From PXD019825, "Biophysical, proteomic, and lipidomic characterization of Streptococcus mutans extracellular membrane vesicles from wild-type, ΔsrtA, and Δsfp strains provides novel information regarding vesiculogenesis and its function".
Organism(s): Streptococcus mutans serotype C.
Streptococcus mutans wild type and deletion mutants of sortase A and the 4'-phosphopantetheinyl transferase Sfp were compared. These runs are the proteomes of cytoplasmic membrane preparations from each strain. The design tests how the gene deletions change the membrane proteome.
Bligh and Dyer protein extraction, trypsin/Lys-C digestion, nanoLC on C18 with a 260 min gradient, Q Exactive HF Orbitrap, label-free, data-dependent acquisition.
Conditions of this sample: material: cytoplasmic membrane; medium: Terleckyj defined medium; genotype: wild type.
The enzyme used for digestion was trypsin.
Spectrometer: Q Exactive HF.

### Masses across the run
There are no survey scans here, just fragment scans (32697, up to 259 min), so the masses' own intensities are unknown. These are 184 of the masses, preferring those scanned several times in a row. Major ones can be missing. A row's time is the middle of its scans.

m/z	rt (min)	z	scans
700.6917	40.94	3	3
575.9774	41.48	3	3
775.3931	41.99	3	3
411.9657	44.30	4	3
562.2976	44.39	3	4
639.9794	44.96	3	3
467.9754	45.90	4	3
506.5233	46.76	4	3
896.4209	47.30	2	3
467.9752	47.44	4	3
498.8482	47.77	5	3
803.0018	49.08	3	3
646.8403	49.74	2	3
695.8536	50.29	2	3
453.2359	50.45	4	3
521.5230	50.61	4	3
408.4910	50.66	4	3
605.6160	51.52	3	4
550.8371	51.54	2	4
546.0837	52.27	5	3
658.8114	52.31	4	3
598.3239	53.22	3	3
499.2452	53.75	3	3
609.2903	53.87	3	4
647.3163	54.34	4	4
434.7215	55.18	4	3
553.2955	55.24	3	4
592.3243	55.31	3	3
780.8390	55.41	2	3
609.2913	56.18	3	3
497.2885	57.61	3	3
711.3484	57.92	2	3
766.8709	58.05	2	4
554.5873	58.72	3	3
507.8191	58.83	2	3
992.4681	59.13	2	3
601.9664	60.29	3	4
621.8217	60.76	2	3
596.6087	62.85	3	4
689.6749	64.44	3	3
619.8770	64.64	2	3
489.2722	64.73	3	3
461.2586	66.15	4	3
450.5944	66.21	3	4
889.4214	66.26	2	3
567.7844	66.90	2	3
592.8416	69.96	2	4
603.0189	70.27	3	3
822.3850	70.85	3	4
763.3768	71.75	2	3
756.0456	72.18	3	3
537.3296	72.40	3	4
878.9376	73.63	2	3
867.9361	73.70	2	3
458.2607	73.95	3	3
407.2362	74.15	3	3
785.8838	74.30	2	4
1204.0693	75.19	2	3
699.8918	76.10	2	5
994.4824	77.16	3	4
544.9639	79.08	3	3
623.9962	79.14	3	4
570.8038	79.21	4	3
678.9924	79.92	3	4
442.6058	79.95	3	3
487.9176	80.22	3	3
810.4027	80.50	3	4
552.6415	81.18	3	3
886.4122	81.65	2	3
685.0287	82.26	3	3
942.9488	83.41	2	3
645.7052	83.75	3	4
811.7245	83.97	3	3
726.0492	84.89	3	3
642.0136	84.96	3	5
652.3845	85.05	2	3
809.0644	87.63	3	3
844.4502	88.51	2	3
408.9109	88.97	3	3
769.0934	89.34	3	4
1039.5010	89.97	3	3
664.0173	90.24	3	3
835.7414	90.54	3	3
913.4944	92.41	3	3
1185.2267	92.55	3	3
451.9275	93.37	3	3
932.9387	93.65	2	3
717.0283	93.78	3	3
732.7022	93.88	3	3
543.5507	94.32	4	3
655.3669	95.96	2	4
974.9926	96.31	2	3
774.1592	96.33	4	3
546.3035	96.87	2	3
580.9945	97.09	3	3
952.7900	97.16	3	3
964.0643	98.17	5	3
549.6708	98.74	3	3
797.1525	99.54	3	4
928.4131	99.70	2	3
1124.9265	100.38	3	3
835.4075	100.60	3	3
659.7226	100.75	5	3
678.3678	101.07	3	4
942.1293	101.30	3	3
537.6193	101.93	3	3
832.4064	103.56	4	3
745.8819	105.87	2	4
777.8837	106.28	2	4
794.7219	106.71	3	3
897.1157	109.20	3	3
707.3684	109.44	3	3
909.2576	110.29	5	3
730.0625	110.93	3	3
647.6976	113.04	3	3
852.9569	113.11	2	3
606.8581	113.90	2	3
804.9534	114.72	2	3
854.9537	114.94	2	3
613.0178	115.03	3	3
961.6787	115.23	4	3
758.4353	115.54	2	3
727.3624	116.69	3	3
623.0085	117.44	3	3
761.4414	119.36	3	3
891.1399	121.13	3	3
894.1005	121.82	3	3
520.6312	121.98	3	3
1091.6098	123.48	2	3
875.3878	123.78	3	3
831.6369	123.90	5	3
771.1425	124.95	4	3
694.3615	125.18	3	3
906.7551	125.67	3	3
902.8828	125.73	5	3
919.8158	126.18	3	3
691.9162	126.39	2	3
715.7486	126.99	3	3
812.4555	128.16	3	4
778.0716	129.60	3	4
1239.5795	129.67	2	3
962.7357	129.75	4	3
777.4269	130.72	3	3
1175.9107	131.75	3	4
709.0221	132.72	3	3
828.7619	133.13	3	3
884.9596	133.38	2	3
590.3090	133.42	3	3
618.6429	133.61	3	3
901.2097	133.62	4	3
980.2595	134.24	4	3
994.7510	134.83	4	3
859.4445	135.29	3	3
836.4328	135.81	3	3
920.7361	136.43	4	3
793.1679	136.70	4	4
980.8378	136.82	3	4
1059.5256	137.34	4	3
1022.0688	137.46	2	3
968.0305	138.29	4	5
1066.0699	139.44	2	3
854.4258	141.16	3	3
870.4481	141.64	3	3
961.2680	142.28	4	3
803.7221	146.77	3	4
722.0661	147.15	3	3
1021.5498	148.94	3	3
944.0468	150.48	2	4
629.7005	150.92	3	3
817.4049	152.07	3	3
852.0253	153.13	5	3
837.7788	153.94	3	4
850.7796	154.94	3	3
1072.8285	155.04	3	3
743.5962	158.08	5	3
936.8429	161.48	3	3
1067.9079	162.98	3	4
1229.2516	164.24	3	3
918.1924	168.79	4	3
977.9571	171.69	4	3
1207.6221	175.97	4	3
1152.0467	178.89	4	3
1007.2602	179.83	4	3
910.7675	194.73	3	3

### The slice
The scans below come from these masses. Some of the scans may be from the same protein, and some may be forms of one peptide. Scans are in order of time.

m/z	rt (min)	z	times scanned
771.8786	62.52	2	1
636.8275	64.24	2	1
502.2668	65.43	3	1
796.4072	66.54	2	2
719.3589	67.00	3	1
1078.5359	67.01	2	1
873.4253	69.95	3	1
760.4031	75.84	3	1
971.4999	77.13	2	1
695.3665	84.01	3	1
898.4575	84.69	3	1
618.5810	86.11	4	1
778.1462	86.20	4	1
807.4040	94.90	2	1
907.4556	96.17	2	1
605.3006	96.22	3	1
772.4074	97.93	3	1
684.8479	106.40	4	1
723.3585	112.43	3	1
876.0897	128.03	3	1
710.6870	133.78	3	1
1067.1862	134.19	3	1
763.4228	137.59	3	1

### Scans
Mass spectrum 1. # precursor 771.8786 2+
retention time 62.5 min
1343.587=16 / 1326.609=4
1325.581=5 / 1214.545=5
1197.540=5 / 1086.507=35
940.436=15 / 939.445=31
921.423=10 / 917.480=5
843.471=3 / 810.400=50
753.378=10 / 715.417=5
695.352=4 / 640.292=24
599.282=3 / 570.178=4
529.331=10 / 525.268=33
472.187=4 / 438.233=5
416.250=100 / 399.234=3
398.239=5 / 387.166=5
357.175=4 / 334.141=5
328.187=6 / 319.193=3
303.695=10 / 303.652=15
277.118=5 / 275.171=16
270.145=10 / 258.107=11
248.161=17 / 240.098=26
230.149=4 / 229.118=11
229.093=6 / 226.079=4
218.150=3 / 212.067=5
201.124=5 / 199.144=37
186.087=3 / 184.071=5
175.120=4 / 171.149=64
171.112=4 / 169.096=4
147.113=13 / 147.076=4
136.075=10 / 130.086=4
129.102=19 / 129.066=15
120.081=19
Candidate sequences:
- NNQDDIQWIPATK (99%)
Protein: Lysozyme (atlA, B0I2Y7)
Explained peaks: 129.102 y(1)-H2O, 130.086 y(1)-NH3, 147.113 y(1), 212.067 b(2)-NH3, 229.093 b(2), 230.149 y(2)-H2O, 248.161 y(2), 270.145 int(PAT), 319.193 y(3), 357.175 int(DIQ), 398.239 y(4)-H2O, 416.250 y(4), 529.331 y(5), 570.178 b(5)-NH3, 715.417 y(6), 843.471 y(7)
Likely interfering peptide: VVEQFEGLDSYGAK, charge 2, m/z 771.37; its peaks: 199.144 b(2), 218.150 y(2), 275.171 y(3), 328.187 b(3), 438.233 y(4), 525.268 y(5), 640.292 y(6), 753.378 y(7), 810.400 y(8), 939.445 y(9), 1086.507 y(10)

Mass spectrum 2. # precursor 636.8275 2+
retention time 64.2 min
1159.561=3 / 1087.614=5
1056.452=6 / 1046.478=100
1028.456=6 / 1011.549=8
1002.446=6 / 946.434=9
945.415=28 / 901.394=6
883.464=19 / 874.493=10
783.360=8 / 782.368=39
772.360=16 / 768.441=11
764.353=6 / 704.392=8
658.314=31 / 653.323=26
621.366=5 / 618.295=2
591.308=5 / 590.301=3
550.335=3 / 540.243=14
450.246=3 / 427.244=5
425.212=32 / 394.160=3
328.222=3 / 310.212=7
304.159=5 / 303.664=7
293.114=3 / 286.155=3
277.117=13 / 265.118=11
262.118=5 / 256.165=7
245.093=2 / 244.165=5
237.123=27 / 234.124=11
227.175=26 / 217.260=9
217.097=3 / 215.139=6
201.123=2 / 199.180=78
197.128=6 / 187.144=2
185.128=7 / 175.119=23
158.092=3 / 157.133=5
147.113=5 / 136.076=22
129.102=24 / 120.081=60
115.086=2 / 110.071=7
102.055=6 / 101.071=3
Candidate sequences:
- LITYELDSYR (99%)
Protein: Cation transporter (IGS65_002415, A0AAX1K3P7)
Explained peaks: 102.055 imm. E, 136.076 imm. Y, 158.092 y(1)-NH3, 175.119 y(1), 187.144 int(IT-CO), 197.128 int(IT-H2O), 199.180 a(2), 215.139 int(IT), 227.175 b(2), 237.123 int(TY-CO), 265.118 int(TY), 293.114 int(YE), 310.212 b(3)-H2O, 328.222 b(3), 394.160 int(TYE), 425.212 y(3), 540.243 y(4), 653.323 y(5), 764.353 y(6)-H2O, 782.368 y(6), 1028.456 y(8)-H2O, 1046.478 y(8), 1159.561 y(9)

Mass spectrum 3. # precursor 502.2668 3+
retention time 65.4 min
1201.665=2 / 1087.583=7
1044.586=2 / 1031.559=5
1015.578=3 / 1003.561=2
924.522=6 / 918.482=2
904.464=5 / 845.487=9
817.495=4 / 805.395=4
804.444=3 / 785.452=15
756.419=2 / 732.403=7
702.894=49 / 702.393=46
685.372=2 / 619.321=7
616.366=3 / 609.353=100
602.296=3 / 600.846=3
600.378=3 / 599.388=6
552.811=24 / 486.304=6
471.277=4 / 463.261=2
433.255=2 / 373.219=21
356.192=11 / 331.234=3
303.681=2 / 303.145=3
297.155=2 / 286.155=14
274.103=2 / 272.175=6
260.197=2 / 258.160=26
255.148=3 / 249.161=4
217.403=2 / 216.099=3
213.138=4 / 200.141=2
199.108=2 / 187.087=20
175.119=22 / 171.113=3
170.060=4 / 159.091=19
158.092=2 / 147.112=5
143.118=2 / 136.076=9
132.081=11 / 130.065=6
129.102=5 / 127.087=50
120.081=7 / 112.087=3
Candidate sequences:
- NTVSADLTSDGIALK (90%)
Protein: Lysozyme (atlA, B0I2Y7)
Explained peaks: 129.102 y(1)-H2O, 147.112 y(1), 216.099 b(2), 260.197 y(2), 297.155 b(3)-H2O, 331.234 y(3), 616.366 y(6), 804.444 y(8)

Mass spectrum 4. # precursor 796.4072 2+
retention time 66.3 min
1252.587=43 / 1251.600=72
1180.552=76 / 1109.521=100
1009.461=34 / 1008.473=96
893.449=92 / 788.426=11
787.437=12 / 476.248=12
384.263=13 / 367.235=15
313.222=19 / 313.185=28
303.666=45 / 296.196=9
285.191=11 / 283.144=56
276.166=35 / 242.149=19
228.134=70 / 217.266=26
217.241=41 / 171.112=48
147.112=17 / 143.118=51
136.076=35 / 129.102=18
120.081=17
Candidate sequences:
- AVGLAATDGFNVAETR (99%)
Protein: Lysozyme (atlA, B0I2Y7)
Explained peaks: 120.081 imm. F, 143.118 a(2), 171.112 b(2), 228.134 b(3), 242.149 int(GLA), 276.166 y(2), 313.185 int(GLAA), 476.248 y(4), 893.449 y(8), 1008.473 y(9), 1109.521 y(10), 1180.552 y(11), 1251.600 y(12)

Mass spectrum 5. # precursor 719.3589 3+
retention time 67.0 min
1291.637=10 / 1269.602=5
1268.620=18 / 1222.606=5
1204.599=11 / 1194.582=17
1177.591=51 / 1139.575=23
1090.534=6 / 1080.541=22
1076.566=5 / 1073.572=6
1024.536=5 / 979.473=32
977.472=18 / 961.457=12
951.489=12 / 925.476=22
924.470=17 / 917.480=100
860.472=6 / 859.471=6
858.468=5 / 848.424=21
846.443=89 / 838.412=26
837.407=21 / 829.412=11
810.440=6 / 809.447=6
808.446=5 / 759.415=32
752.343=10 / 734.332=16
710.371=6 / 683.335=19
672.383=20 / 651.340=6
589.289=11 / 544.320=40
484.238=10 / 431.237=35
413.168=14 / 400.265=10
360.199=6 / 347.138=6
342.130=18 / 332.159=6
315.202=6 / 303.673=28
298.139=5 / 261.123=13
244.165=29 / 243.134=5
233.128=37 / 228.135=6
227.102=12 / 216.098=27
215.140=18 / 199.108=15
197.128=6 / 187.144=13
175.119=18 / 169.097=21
Candidate sequences:
- LTEGTSYINPYASSQIANAR (99%)
Protein: Lysozyme (atlA, B0I2Y7)
Explained peaks: 175.119 y(1), 187.144 a(2), 197.128 b(2)-H2O, 215.140 b(2), 216.098 int(SQ), 228.135 int(IN), 233.128 int(PY-CO), 261.123 int(PY), 332.159 int(PYA), 360.199 y(3), 431.237 y(4), 484.238 b(5)-H2O, 544.320 y(5), 589.289 b(6), 672.383 y(6), 734.332 b(7)-H2O, 752.343 b(7), 759.415 y(7), 829.412 y(8)-NH3, 846.443 y(8), 917.480 y(9), 961.457 b(9)-H2O, 979.473 b(9), 1080.541 y(10), 1177.591 y(11), 1291.637 y(12)

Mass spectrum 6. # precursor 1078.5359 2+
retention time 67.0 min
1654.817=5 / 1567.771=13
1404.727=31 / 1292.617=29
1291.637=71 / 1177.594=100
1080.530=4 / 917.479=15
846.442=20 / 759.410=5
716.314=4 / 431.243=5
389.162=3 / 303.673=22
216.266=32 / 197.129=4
The same neutral mass as scan 5, in a different charge state and at about the same time. The peaks in common include that scan's y(7), y(8), y(9), y(11) and y(12).
Candidate sequences:
- LTEGTSYINPYASSQIANAR (99%)
Protein: Lysozyme (atlA, B0I2Y7)
Explained peaks: 197.129 b(2)-H2O, 759.410 y(7), 846.442 y(8), 917.479 y(9), 1177.594 y(11), 1291.637 y(12), 1292.617 b(12)-H2O, 1404.727 y(13), 1567.771 y(14), 1654.817 y(15)

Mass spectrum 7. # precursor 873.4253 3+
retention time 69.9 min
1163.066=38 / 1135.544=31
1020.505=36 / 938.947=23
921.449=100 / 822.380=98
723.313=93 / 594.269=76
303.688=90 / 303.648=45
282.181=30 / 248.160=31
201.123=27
Candidate sequences:
- ISVADYDQNKTTFDVVVEGSSDTK (60%)
- ISVANYDQNKTTFDVVVEGSSDTK at M+1 (30%)
The fragments do not clearly separate these candidates.
Protein: Lysozyme (atlA, B0I2Y7) (or a close relative), if the peptide is right
Explained peaks (best match): 201.123 b(2), 248.160 y(2), 282.181 b(3)-H2O, 594.269 y(6), 723.313 y(7), 822.380 y(8), 921.449 y(9), 1135.544 y(11)

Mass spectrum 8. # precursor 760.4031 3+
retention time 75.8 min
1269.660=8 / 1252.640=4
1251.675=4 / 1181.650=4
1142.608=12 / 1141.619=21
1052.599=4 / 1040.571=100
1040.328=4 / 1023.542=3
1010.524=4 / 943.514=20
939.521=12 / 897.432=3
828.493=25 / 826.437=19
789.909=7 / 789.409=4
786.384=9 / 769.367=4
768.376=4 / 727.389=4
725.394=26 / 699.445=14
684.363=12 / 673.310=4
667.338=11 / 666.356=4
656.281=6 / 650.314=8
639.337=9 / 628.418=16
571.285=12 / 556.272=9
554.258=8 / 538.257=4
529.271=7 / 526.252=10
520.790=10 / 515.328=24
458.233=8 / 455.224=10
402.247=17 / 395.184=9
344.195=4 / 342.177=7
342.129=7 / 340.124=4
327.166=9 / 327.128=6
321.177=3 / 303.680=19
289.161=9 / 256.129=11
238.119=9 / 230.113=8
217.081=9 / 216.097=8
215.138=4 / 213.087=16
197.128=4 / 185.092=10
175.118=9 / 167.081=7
Candidate sequences:
- LTQNNLPSAAQTPDEALIINR (99%)
Protein: Nucleoid-associated protein (IGS65_002840, A0AAX1K402)
Explained peaks: 167.081 int(PS-H2O), 175.118 y(1), 185.092 int(PS), 197.128 b(2)-H2O, 213.087 int(PD), 215.138 b(2), 230.113 int(TQ), 238.119 int(PSA-H2O), 256.129 int(PSA), 289.161 y(2), 327.166 int(QTP), 342.129 int(PDE), 342.177 int(NNL), 402.247 y(3), 455.224 int(PSAAQ), 515.328 y(4), 520.790 y(9)++, 526.252 int(PDEAL), 554.258 b(5)-NH3, 556.272 int(PSAAQT), 571.285 b(5), 628.418 y(5), 639.337 int(PDEALI), 666.356 b(6)-H2O, 667.338 b(6)-NH3, 684.363 b(6), 699.445 y(6), 789.409 y(15)-H2O++, 789.909 y(15)-NH3++, 828.493 y(7), 943.514 y(8), 1010.524 b(10), 1023.542 y(9)-NH3, 1040.571 y(9), 1141.619 y(10), 1251.675 y(11)-H2O, 1252.640 y(11)-NH3, 1269.660 y(11)
Likely interfering peptide: QFHPYIQTDYSESQMELITPVAHSSK, charge 4, m/z 759.87; its peaks: 321.177 y(3), 458.233 y(4), 529.271 y(5), 673.310 b(5), 725.394 y(7), 826.437 y(8), 939.521 y(9), 1181.650 y(11)

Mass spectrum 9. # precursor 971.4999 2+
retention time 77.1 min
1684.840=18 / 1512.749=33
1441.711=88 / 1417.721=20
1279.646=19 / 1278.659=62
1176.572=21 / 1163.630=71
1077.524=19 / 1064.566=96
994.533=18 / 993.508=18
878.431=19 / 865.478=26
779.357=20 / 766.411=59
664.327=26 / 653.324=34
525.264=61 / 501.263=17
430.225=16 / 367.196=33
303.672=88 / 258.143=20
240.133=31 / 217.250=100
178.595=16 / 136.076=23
Candidate sequences:
- KETAAYDVAQVLQSAGYK (99%)
Protein: CoA-binding protein (IGS65_006360, A0AAX1K0T3)
Explained peaks: 136.076 imm. Y, 240.133 b(2)-H2O, 258.143 b(2), 367.196 y(3), 430.225 b(4), 501.263 b(5), 525.264 y(5), 653.324 y(6), 664.327 b(6), 766.411 y(7), 779.357 b(7), 865.478 y(8), 878.431 b(8), 1064.566 y(10), 1077.524 b(10), 1163.630 y(11), 1176.572 b(11), 1278.659 y(12), 1417.721 b(13), 1441.711 y(13), 1512.749 y(14), 1684.840 y(16)

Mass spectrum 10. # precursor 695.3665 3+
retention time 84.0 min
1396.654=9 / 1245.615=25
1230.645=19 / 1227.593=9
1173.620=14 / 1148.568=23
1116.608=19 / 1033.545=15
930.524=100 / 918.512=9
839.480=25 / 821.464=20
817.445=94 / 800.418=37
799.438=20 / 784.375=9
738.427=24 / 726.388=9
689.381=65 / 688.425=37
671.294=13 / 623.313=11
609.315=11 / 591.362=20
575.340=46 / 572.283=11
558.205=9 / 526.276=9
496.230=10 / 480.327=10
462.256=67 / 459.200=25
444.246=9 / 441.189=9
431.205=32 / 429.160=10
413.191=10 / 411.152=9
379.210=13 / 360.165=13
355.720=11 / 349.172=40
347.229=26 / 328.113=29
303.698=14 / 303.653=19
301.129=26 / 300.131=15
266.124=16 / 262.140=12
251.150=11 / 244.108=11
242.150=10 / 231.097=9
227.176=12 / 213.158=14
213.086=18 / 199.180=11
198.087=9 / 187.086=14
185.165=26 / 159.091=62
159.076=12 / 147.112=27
Candidate sequences:
- IVIHQFTPDDTELILSDK (99%)
Protein: Nucleoid-associated protein (IGS65_002840, A0AAX1K402)
Explained peaks: 147.112 y(1), 185.165 a(2), 213.158 b(2), 262.140 y(2), 328.113 int(PDD), 349.172 y(3), 379.210 int(IHQ), 413.191 int(HQF), 429.160 int(TPDD), 444.246 y(4)-H2O, 462.256 y(4), 526.276 b(9)++, 558.205 int(PDDTE), 575.340 y(5), 591.362 b(5), 623.313 y(11)++, 688.425 y(6), 738.427 b(6), 821.464 b(7)-H2O, 839.480 b(7), 918.512 y(8), 1033.545 y(9), 1148.568 y(10), 1245.615 y(11)

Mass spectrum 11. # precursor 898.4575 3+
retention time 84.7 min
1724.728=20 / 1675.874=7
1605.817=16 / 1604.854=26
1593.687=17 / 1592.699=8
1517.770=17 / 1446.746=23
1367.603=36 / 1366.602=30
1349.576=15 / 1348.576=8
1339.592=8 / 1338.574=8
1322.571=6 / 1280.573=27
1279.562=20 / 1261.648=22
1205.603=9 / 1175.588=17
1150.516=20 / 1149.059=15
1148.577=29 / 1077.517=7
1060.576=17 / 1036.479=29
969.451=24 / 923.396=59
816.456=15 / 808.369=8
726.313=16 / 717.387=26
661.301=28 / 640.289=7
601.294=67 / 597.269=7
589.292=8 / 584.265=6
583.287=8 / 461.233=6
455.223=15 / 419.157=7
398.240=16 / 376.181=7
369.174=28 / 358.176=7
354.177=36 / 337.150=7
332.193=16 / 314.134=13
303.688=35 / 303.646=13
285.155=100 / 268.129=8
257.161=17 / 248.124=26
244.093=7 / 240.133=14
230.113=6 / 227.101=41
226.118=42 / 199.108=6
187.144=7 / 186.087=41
Candidate sequences:
- NAVIAASNYNASAGTIDMIVKQEAGGK (99%)
Protein: Lysozyme (atlA, B0I2Y7)
Explained peaks: 186.087 b(2), 230.113 int(AAS), 257.161 a(3), 268.129 b(3)-NH3, 285.155 b(3), 332.193 y(4), 398.240 b(4), 461.233 y(5), 589.292 y(6), 717.387 y(7), 816.456 y(8), 1060.576 y(10), 1077.517 y(21)++, 1148.577 y(23)++, 1175.588 y(11), 1446.746 y(14), 1517.770 y(15), 1604.854 y(16), 1675.874 y(17)

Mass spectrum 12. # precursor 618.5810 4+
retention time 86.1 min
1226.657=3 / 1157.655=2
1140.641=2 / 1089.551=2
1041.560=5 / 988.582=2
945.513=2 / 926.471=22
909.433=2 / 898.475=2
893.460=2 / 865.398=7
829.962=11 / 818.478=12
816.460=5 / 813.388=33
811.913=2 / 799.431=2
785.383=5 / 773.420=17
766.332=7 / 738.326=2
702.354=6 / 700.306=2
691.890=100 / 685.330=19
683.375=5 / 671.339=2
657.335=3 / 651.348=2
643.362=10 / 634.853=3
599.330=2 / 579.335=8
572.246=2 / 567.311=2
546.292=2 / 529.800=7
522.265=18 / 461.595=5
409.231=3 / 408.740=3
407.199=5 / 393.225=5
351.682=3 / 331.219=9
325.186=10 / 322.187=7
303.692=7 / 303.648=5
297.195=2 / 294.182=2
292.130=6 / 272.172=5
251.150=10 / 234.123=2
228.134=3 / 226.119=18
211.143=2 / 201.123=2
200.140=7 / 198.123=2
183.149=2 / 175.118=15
Candidate sequences:
- IHAAEYQLYPQVLESLGVERR (99%)
Protein: Phosphoribosylglycinamide formyltransferase (purN, A0AAX1K1L7)
Explained peaks: 175.118 y(1), 198.123 int(PQ-CO), 200.140 int(QV-CO), 201.123 int(SL), 226.119 int(PQ), 228.134 int(QV), 251.150 b(2), 292.130 int(YQ), 322.187 b(3), 325.186 int(PQV), 331.219 y(2), 393.225 b(4), 407.199 b(7)++, 408.740 y(7)++, 461.595 y(12)+++, 522.265 b(5), 529.800 y(9)++, 567.311 int(PQVLE), 579.335 y(10)++, 599.330 y(5)-NH3, 634.853 y(11)-NH3++, 643.362 y(11)++, 657.335 a(6), 683.375 y(12)-NH3++, 685.330 b(6), 691.890 y(12)++, 773.420 y(13)++, 813.388 b(7), 816.460 y(7), 829.962 y(14)++, 898.475 a(8), 926.471 b(8), 945.513 y(8), 1041.560 y(9)-NH3, 1140.641 y(10)-NH3, 1157.655 y(10)

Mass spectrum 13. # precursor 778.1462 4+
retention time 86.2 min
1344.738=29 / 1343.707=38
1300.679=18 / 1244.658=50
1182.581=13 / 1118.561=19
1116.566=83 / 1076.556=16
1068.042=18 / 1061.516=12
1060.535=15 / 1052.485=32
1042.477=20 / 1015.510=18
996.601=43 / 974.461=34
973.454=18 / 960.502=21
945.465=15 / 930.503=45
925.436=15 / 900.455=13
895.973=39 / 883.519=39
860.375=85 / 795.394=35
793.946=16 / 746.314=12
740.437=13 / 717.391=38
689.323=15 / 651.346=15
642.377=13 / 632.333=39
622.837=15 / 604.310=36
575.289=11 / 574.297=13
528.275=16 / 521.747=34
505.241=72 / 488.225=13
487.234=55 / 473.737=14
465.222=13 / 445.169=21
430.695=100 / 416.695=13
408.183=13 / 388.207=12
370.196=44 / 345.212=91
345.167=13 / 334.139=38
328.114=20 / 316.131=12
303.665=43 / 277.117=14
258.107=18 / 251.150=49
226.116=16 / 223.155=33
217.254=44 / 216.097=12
Candidate sequences: no peptide assigned
Seems to contain ions of: HIHWDGNLSQEGFEIVKGEGGVIVC[Carbamidomethyl]PTK, charge 4, m/z 777.39; its peaks: 251.150 b(2), 345.212 y(3), 388.207 b(3), 505.241 y(4), 604.310 y(5), 860.375 b(7), 930.503 y(9), 1116.566 y(11)

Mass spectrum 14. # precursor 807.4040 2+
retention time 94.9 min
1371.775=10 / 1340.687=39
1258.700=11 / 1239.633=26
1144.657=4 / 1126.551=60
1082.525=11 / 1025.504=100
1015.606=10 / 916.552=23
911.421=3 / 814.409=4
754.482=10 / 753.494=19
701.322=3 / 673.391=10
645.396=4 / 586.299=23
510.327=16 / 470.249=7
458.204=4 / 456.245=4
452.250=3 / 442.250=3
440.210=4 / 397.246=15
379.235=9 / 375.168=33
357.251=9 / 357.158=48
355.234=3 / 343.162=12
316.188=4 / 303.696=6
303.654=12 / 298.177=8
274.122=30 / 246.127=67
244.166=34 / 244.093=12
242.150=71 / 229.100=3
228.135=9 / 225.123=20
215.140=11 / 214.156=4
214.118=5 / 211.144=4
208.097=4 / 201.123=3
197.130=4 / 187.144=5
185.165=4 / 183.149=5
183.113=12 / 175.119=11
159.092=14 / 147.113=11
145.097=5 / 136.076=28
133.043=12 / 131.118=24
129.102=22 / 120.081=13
Candidate sequences:
- C[Carbamidomethyl]LTITPNLDTYFR (99%)
Protein: Nucleoid-associated protein (IGS65_002840, A0AAX1K402)
Explained peaks: 120.081 imm. F, 133.043 a(1), 136.076 imm. Y, 175.119 y(1), 187.144 int(LT-CO), 197.130 int(LT-H2O), 215.140 int(LT), 228.135 int(NL), 246.127 a(2), 274.122 b(2), 298.177 int(TIT-H2O), 316.188 int(TIT), 343.162 int(NLD), 357.158 b(3)-H2O, 375.168 b(3), 470.249 b(4)-H2O, 586.299 y(4), 701.322 y(5), 814.409 y(6), 911.421 y(7)-NH3, 1025.504 y(8), 1126.551 y(9), 1239.633 y(10), 1340.687 y(11)
Likely interfering peptide: LQINEVYPISVIPK, charge 2, m/z 806.97; its peaks: 147.113 y(1), 242.150 b(2), 244.166 y(2), 355.234 b(3), 357.251 y(3), 916.552 y(8), 1144.657 y(10), 1258.700 y(11)

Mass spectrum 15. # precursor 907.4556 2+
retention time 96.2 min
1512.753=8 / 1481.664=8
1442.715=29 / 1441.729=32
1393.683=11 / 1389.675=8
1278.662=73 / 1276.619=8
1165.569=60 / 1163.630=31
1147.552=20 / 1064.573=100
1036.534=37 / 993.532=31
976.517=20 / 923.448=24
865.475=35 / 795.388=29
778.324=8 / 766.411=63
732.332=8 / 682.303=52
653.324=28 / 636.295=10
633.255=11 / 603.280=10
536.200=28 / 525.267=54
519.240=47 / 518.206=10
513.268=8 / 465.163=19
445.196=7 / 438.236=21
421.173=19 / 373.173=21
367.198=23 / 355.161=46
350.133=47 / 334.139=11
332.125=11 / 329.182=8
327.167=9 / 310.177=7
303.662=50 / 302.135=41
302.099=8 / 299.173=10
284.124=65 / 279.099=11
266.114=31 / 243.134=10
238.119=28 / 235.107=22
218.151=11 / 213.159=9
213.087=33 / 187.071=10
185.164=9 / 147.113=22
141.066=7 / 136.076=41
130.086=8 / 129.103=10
Compared with scan 9, this peptide measures about 128.09 Da lighter. The peaks in common include that scan's y(6), y(7), y(8), y(10), y(11), y(12), y(13) and y(14). Moved by the same mass: scan 9's b(4) to 302.135 (b(3) here), b(5) to 373.173 (b(4) here).
Candidate sequences:
- ETAAYDVAQVLQSAGYK (99%)
Protein: CoA-binding protein (IGS65_006360, A0AAX1K0T3)
Explained peaks: 129.103 y(1)-H2O, 130.086 y(1)-NH3, 136.076 imm. Y, 147.113 y(1), 185.164 int(VL-CO), 213.087 b(2)-H2O, 213.159 int(VL), 235.107 int(AY), 279.099 int(YD), 284.124 b(3)-H2O, 299.173 int(VAQ), 302.135 b(3), 310.177 y(2), 329.182 int(LQS), 350.133 int(AYD), 355.161 b(4)-H2O, 367.198 y(3), 373.173 b(4), 421.173 int(AAYD), 438.236 y(4), 525.267 y(5), 633.255 b(6)-H2O, 636.295 y(6)-NH3, 653.324 y(6), 766.411 y(7), 865.475 y(8), 976.517 y(9)-NH3, 993.532 y(9), 1064.573 y(10), 1163.630 y(11), 1278.662 y(12), 1441.729 y(13), 1512.753 y(14)

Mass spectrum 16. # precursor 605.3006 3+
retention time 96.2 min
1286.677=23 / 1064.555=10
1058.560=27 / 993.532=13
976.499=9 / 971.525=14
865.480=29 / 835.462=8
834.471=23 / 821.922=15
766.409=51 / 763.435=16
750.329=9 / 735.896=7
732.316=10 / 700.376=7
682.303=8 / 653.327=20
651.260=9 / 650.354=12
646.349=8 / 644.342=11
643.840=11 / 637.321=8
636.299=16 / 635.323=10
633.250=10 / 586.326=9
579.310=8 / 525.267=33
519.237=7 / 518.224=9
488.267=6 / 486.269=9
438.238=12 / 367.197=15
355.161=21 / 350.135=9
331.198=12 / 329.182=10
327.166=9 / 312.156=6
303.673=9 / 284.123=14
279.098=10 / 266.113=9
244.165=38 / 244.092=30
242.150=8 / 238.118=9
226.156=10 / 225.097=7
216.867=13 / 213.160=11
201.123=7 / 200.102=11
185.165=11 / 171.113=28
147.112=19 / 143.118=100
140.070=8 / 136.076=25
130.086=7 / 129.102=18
Same neutral mass as scan 15, at another charge and at about the same time. Recurring here: that scan's y(1), y(3), y(4), y(5), y(6), y(7), y(8) and y(9).
Candidate sequences:
- ETAAYDVAQVLQSAGYK (90%)
Protein: CoA-binding protein (IGS65_006360, A0AAX1K0T3)
Explained peaks: 129.102 y(1)-H2O, 130.086 y(1)-NH3, 136.076 imm. Y, 147.112 y(1), 284.123 b(3)-H2O, 327.166 y(6)++, 329.182 int(LQS), 350.135 int(AYD), 355.161 b(4)-H2O, 367.197 y(3), 438.238 y(4), 488.267 y(9)-H2O++, 518.224 b(5)-H2O, 525.267 y(5), 633.250 b(6)-H2O, 636.299 y(6)-NH3, 651.260 b(6), 653.327 y(6), 732.316 b(7)-H2O, 750.329 b(7), 766.409 y(7), 865.480 y(8), 976.499 y(9)-NH3, 993.532 y(9)
Likely interfering peptide: AVGDALDLSHALAFTSPK, charge 3, m/z 604.99; its peaks: 171.113 b(2), 244.165 y(2), 331.198 y(3), 579.310 y(5), 650.354 y(6), 763.435 y(7), 834.471 y(8), 971.525 y(9), 1058.560 y(10), 1286.677 y(12)

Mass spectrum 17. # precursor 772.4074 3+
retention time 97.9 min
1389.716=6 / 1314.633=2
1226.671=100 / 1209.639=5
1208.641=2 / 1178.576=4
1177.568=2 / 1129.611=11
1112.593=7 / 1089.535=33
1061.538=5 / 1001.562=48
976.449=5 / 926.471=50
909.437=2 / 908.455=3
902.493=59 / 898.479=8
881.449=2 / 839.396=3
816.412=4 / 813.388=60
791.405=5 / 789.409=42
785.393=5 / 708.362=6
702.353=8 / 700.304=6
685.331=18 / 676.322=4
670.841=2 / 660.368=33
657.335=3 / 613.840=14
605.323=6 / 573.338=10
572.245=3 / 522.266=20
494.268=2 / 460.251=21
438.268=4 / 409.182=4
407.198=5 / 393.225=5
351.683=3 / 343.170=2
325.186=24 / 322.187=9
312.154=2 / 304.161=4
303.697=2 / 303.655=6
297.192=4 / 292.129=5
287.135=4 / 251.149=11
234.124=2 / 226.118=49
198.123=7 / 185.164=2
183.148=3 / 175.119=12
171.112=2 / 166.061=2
Compared with scan 12, this peptide measures about 156.09 Da lighter. The peaks in common include scan 12's b(3), b(4), b(5), b(6), b(7), b(7)++, b(8) and y(1). Moved by the same mass, divided by the ion's charge: scan 12's y(7) to 660.368 (y(6) here), y(8) to 789.409 (y(7) here), y(10) to 1001.562 (y(9) here), y(12)++ to 613.840 (y(11)++ here).
Candidate sequences:
- IHAAEYQLYPQVLESLGVER (99%)
Protein: Phosphoribosylglycinamide formyltransferase (purN, A0AAX1K1L7)
Explained peaks: 171.112 int(LG), 175.119 y(1), 198.123 int(PQ-CO), 226.118 int(PQ), 251.149 b(2), 287.135 y(2)-NH3, 292.129 int(YQ), 304.161 y(2), 322.187 b(3), 325.186 int(PQV), 343.170 b(6)++, 393.225 b(4), 407.198 b(7)++, 409.182 int(HAAE), 438.268 int(PQVL), 460.251 y(4), 494.268 a(5), 522.266 b(5), 573.338 y(5), 605.323 y(11)-NH3++, 613.840 y(11)++, 657.335 a(6), 660.368 y(6), 685.331 b(6), 785.393 a(7), 789.409 y(7), 813.388 b(7), 898.479 a(8), 902.493 y(8), 908.455 b(8)-H2O, 909.437 b(8)-NH3, 926.471 b(8), 1001.562 y(9), 1061.538 a(9), 1089.535 b(9), 1112.593 y(10)-NH3, 1129.611 y(10), 1209.639 y(11)-NH3, 1226.671 y(11)

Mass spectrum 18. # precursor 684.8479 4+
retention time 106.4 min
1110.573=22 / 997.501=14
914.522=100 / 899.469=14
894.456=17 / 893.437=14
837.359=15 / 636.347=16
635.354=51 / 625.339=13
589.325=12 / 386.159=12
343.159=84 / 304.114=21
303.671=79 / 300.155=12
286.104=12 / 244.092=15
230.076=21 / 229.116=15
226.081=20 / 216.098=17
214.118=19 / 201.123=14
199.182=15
Candidate sequences:
- TSDYEQLLTDSFILIDEKGHVNAK (60%)
Protein: Cation transporter (IGS65_002415, A0AAX1K3P7), if the peptide is right
Explained peaks: 201.123 y(2)-NH3, 286.104 b(3)-H2O, 304.114 b(3), 625.339 y(6), 837.359 b(7), 997.501 y(9)

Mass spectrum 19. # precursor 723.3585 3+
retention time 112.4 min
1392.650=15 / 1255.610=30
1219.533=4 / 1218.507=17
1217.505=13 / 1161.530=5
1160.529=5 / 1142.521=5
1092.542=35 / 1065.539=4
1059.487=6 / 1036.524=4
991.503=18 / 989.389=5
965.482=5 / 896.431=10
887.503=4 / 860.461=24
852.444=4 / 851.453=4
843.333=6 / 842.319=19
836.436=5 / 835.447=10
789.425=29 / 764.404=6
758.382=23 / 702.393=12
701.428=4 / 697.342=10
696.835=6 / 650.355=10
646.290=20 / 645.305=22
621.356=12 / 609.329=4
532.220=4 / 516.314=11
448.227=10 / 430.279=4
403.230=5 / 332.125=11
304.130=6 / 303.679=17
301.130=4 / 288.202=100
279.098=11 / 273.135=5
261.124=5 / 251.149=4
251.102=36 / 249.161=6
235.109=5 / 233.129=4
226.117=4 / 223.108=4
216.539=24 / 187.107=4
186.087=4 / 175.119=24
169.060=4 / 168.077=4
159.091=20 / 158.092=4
Candidate sequences:
- QGYSNLIHYTMASWLDIR (99%)
Protein: Lysozyme (atlA, B0I2Y7)
Explained peaks: 158.092 a(2), 159.091 imm. W, 168.077 b(2)-H2O, 169.060 b(2)-NH3, 175.119 y(1), 186.087 b(2), 223.108 int(YS-CO), 251.102 int(YS), 251.149 int(IH), 273.135 int(HY-CO), 288.202 y(2), 301.130 int(HY), 304.130 int(TMA), 332.125 b(3)-NH3, 403.230 y(3), 448.227 b(8)-H2O++, 516.314 y(4), 532.220 b(5)-H2O, 645.305 b(6)-H2O, 696.835 y(11)++, 702.393 y(5), 758.382 b(7)-H2O, 789.425 y(6), 860.461 y(7), 896.431 b(8)-NH3, 991.503 y(8), 1059.487 b(9)-NH3, 1092.542 y(9), 1160.529 b(10)-NH3, 1161.530 b(10)-NH3 13C, 1255.610 y(10)

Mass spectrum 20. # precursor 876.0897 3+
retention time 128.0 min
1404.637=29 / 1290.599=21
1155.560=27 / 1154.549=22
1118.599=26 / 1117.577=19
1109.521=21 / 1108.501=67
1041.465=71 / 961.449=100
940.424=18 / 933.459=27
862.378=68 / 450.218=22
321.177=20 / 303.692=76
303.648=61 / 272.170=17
Candidate sequences:
- RGQFDSGNVFLSYLTDDFLESSK at M+1 (90%)
Protein: Nucleoid-associated protein (IGS65_002840, A0AAX1K402)
Explained peaks: 321.177 y(3), 450.218 y(4), 862.378 b(8), 940.424 y(8), 961.449 b(9), 1041.465 y(9), 1108.501 b(10), 1154.549 y(10), 1155.560 y(10) 13C, 1290.599 b(12)-H2O, 1404.637 y(12)

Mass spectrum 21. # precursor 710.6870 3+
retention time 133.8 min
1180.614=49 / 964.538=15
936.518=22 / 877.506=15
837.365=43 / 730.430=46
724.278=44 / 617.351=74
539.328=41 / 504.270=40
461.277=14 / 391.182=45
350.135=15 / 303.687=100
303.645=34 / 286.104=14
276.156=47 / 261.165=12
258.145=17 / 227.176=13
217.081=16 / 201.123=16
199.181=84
Candidate sequences:
- TSDYEQLLTDSFILIDEK (99%)
Protein: Cation transporter (IGS65_002415, A0AAX1K3P7)
Explained peaks: 199.181 int(LL-CO), 217.081 int(TD), 227.176 int(LL), 258.145 y(2)-H2O, 276.156 y(2), 286.104 b(3)-H2O, 350.135 int(DSF), 391.182 y(3), 461.277 int(SFIL), 504.270 y(4), 617.351 y(5), 724.278 b(6), 730.430 y(6), 837.365 b(7), 877.506 y(7), 964.538 y(8), 1180.614 y(10)

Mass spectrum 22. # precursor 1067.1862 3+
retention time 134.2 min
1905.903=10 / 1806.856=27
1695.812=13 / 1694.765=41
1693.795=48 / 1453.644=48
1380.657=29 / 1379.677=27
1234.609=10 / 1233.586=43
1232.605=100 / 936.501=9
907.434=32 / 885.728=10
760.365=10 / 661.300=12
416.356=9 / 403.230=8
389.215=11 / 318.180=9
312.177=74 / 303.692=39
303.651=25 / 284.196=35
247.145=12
Candidate sequences:
- IAVFASGN[Deamidated]GSNFQVIGEQFPVEFVFSDHR (70%)
- IAVFASGNGSN[Deamidated]FQVIGEQFPVEFVFSDHR (10%)
Protein: Phosphoribosylglycinamide formyltransferase (purN, A0AAX1K1L7)
Explained peaks (best match): 247.145 int(VF), 284.196 b(3), 312.177 y(2), 318.180 int(AVF), 389.215 int(AVFA), 661.300 y(5), 760.365 y(6), 907.434 y(7), 1232.605 y(10), 1379.677 y(11), 1693.795 y(14), 1806.856 y(15)

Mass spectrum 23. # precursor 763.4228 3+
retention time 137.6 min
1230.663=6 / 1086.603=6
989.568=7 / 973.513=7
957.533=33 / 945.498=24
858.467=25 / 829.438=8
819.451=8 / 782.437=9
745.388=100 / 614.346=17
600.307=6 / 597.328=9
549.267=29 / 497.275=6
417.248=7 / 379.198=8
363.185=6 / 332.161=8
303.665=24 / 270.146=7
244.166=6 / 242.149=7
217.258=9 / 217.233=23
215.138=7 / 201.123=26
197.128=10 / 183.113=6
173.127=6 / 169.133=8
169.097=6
Candidate sequences:
- VTVSNLPAYISSVVIPVWTDK (99%)
Protein: Lysozyme (atlA, B0I2Y7)
Explained peaks: 169.097 int(PA), 169.133 int(PV-CO), 173.127 a(2), 183.113 b(2)-H2O, 197.128 int(PV), 201.123 b(2), 332.161 int(PAY), 363.185 y(3), 549.267 y(4), 597.328 b(6)-NH3, 614.346 b(6), 745.388 y(6), 782.437 b(8), 829.438 y(15)-NH3++, 858.467 y(7), 945.498 b(9), 957.533 y(8), 1230.663 y(11)
Likely interfering peptide: LQANAHPIQLPIGAEDDFEGIIDLVTMK, charge 4, m/z 762.90; its peaks: 242.149 b(2), 379.198 y(3), 973.513 b(9), 989.568 y(9), 1086.603 b(10)

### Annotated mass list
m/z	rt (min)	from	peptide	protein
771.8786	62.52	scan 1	NNQDDIQWIPATK	atlA
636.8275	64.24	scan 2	LITYELDSYR	Cation transporter (A0AAX1K3P7)
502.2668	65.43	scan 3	NTVSADLTSDGIALK	atlA
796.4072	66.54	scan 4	AVGLAATDGFNVAETR	atlA
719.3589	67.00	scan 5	LTEGTSYINPYASSQIANAR	atlA
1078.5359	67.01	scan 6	LTEGTSYINPYASSQIANAR	atlA
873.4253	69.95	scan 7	ISVADYDQNKTTFDVVVEGSSDTK (uncertain)	atlA (or a close relative), if the peptide is right
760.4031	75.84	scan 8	LTQNNLPSAAQTPDEALIINR	Nucleoid-associated protein (A0AAX1K402)
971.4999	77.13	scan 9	KETAAYDVAQVLQSAGYK	CoA-binding protein (A0AAX1K0T3)
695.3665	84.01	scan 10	IVIHQFTPDDTELILSDK	Nucleoid-associated protein (A0AAX1K402)
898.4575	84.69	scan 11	NAVIAASNYNASAGTIDMIVKQEAGGK	atlA
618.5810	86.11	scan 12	IHAAEYQLYPQVLESLGVERR	purN
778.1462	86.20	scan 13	unknown	-
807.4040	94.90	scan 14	C[Carbamidomethyl]LTITPNLDTYFR	Nucleoid-associated protein (A0AAX1K402)
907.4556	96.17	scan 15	ETAAYDVAQVLQSAGYK	CoA-binding protein (A0AAX1K0T3)
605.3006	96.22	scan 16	ETAAYDVAQVLQSAGYK	CoA-binding protein (A0AAX1K0T3)
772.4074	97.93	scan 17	IHAAEYQLYPQVLESLGVER	purN
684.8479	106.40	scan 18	TSDYEQLLTDSFILIDEKGHVNAK (uncertain)	Cation transporter (A0AAX1K3P7), if the peptide is right
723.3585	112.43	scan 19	QGYSNLIHYTMASWLDIR	atlA
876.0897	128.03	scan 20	RGQFDSGNVFLSYLTDDFLESSK at M+1	Nucleoid-associated protein (A0AAX1K402)
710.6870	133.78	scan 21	TSDYEQLLTDSFILIDEK	Cation transporter (A0AAX1K3P7)
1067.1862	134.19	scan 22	IAVFASGN[Deamidated]GSNFQVIGEQFPVEFVFSDHR (uncertain)	purN
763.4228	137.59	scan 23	VTVSNLPAYISSVVIPVWTDK	atlA

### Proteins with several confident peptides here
- Scans 1, 3, 4, 5, 6, 11, 19 and 23: 7 peptides of Lysozyme (atlA, B0I2Y7). These scans cover residues 476-490, 581-614, 650-692, 805-824 and 893-910 of its 979 residues. Scan 7 may belong here too.
- Scans 2 and 21: 2 peptides of Cation transporter (IGS65_002415, A0AAX1K3P7). These scans cover residues 314-331 and 365-374 of its 396 residues. Scan 18 may belong here too.
- Scans 8, 10, 14 and 20: 4 peptides of Nucleoid-associated protein (IGS65_002840, A0AAX1K402). These scans cover residues 9-39, 52-74 and 132-152 of its 325 residues.
- Scans 9, 15 and 16: 2 peptides of CoA-binding protein (IGS65_006360, A0AAX1K0T3). These scans cover residues 32-49 of its 142 residues.
- Scans 12, 17 and 22: 3 peptides of Phosphoribosylglycinamide formyltransferase (purN, A0AAX1K1L7). These scans cover residues 5-33 and 164-184 of its 184 residues.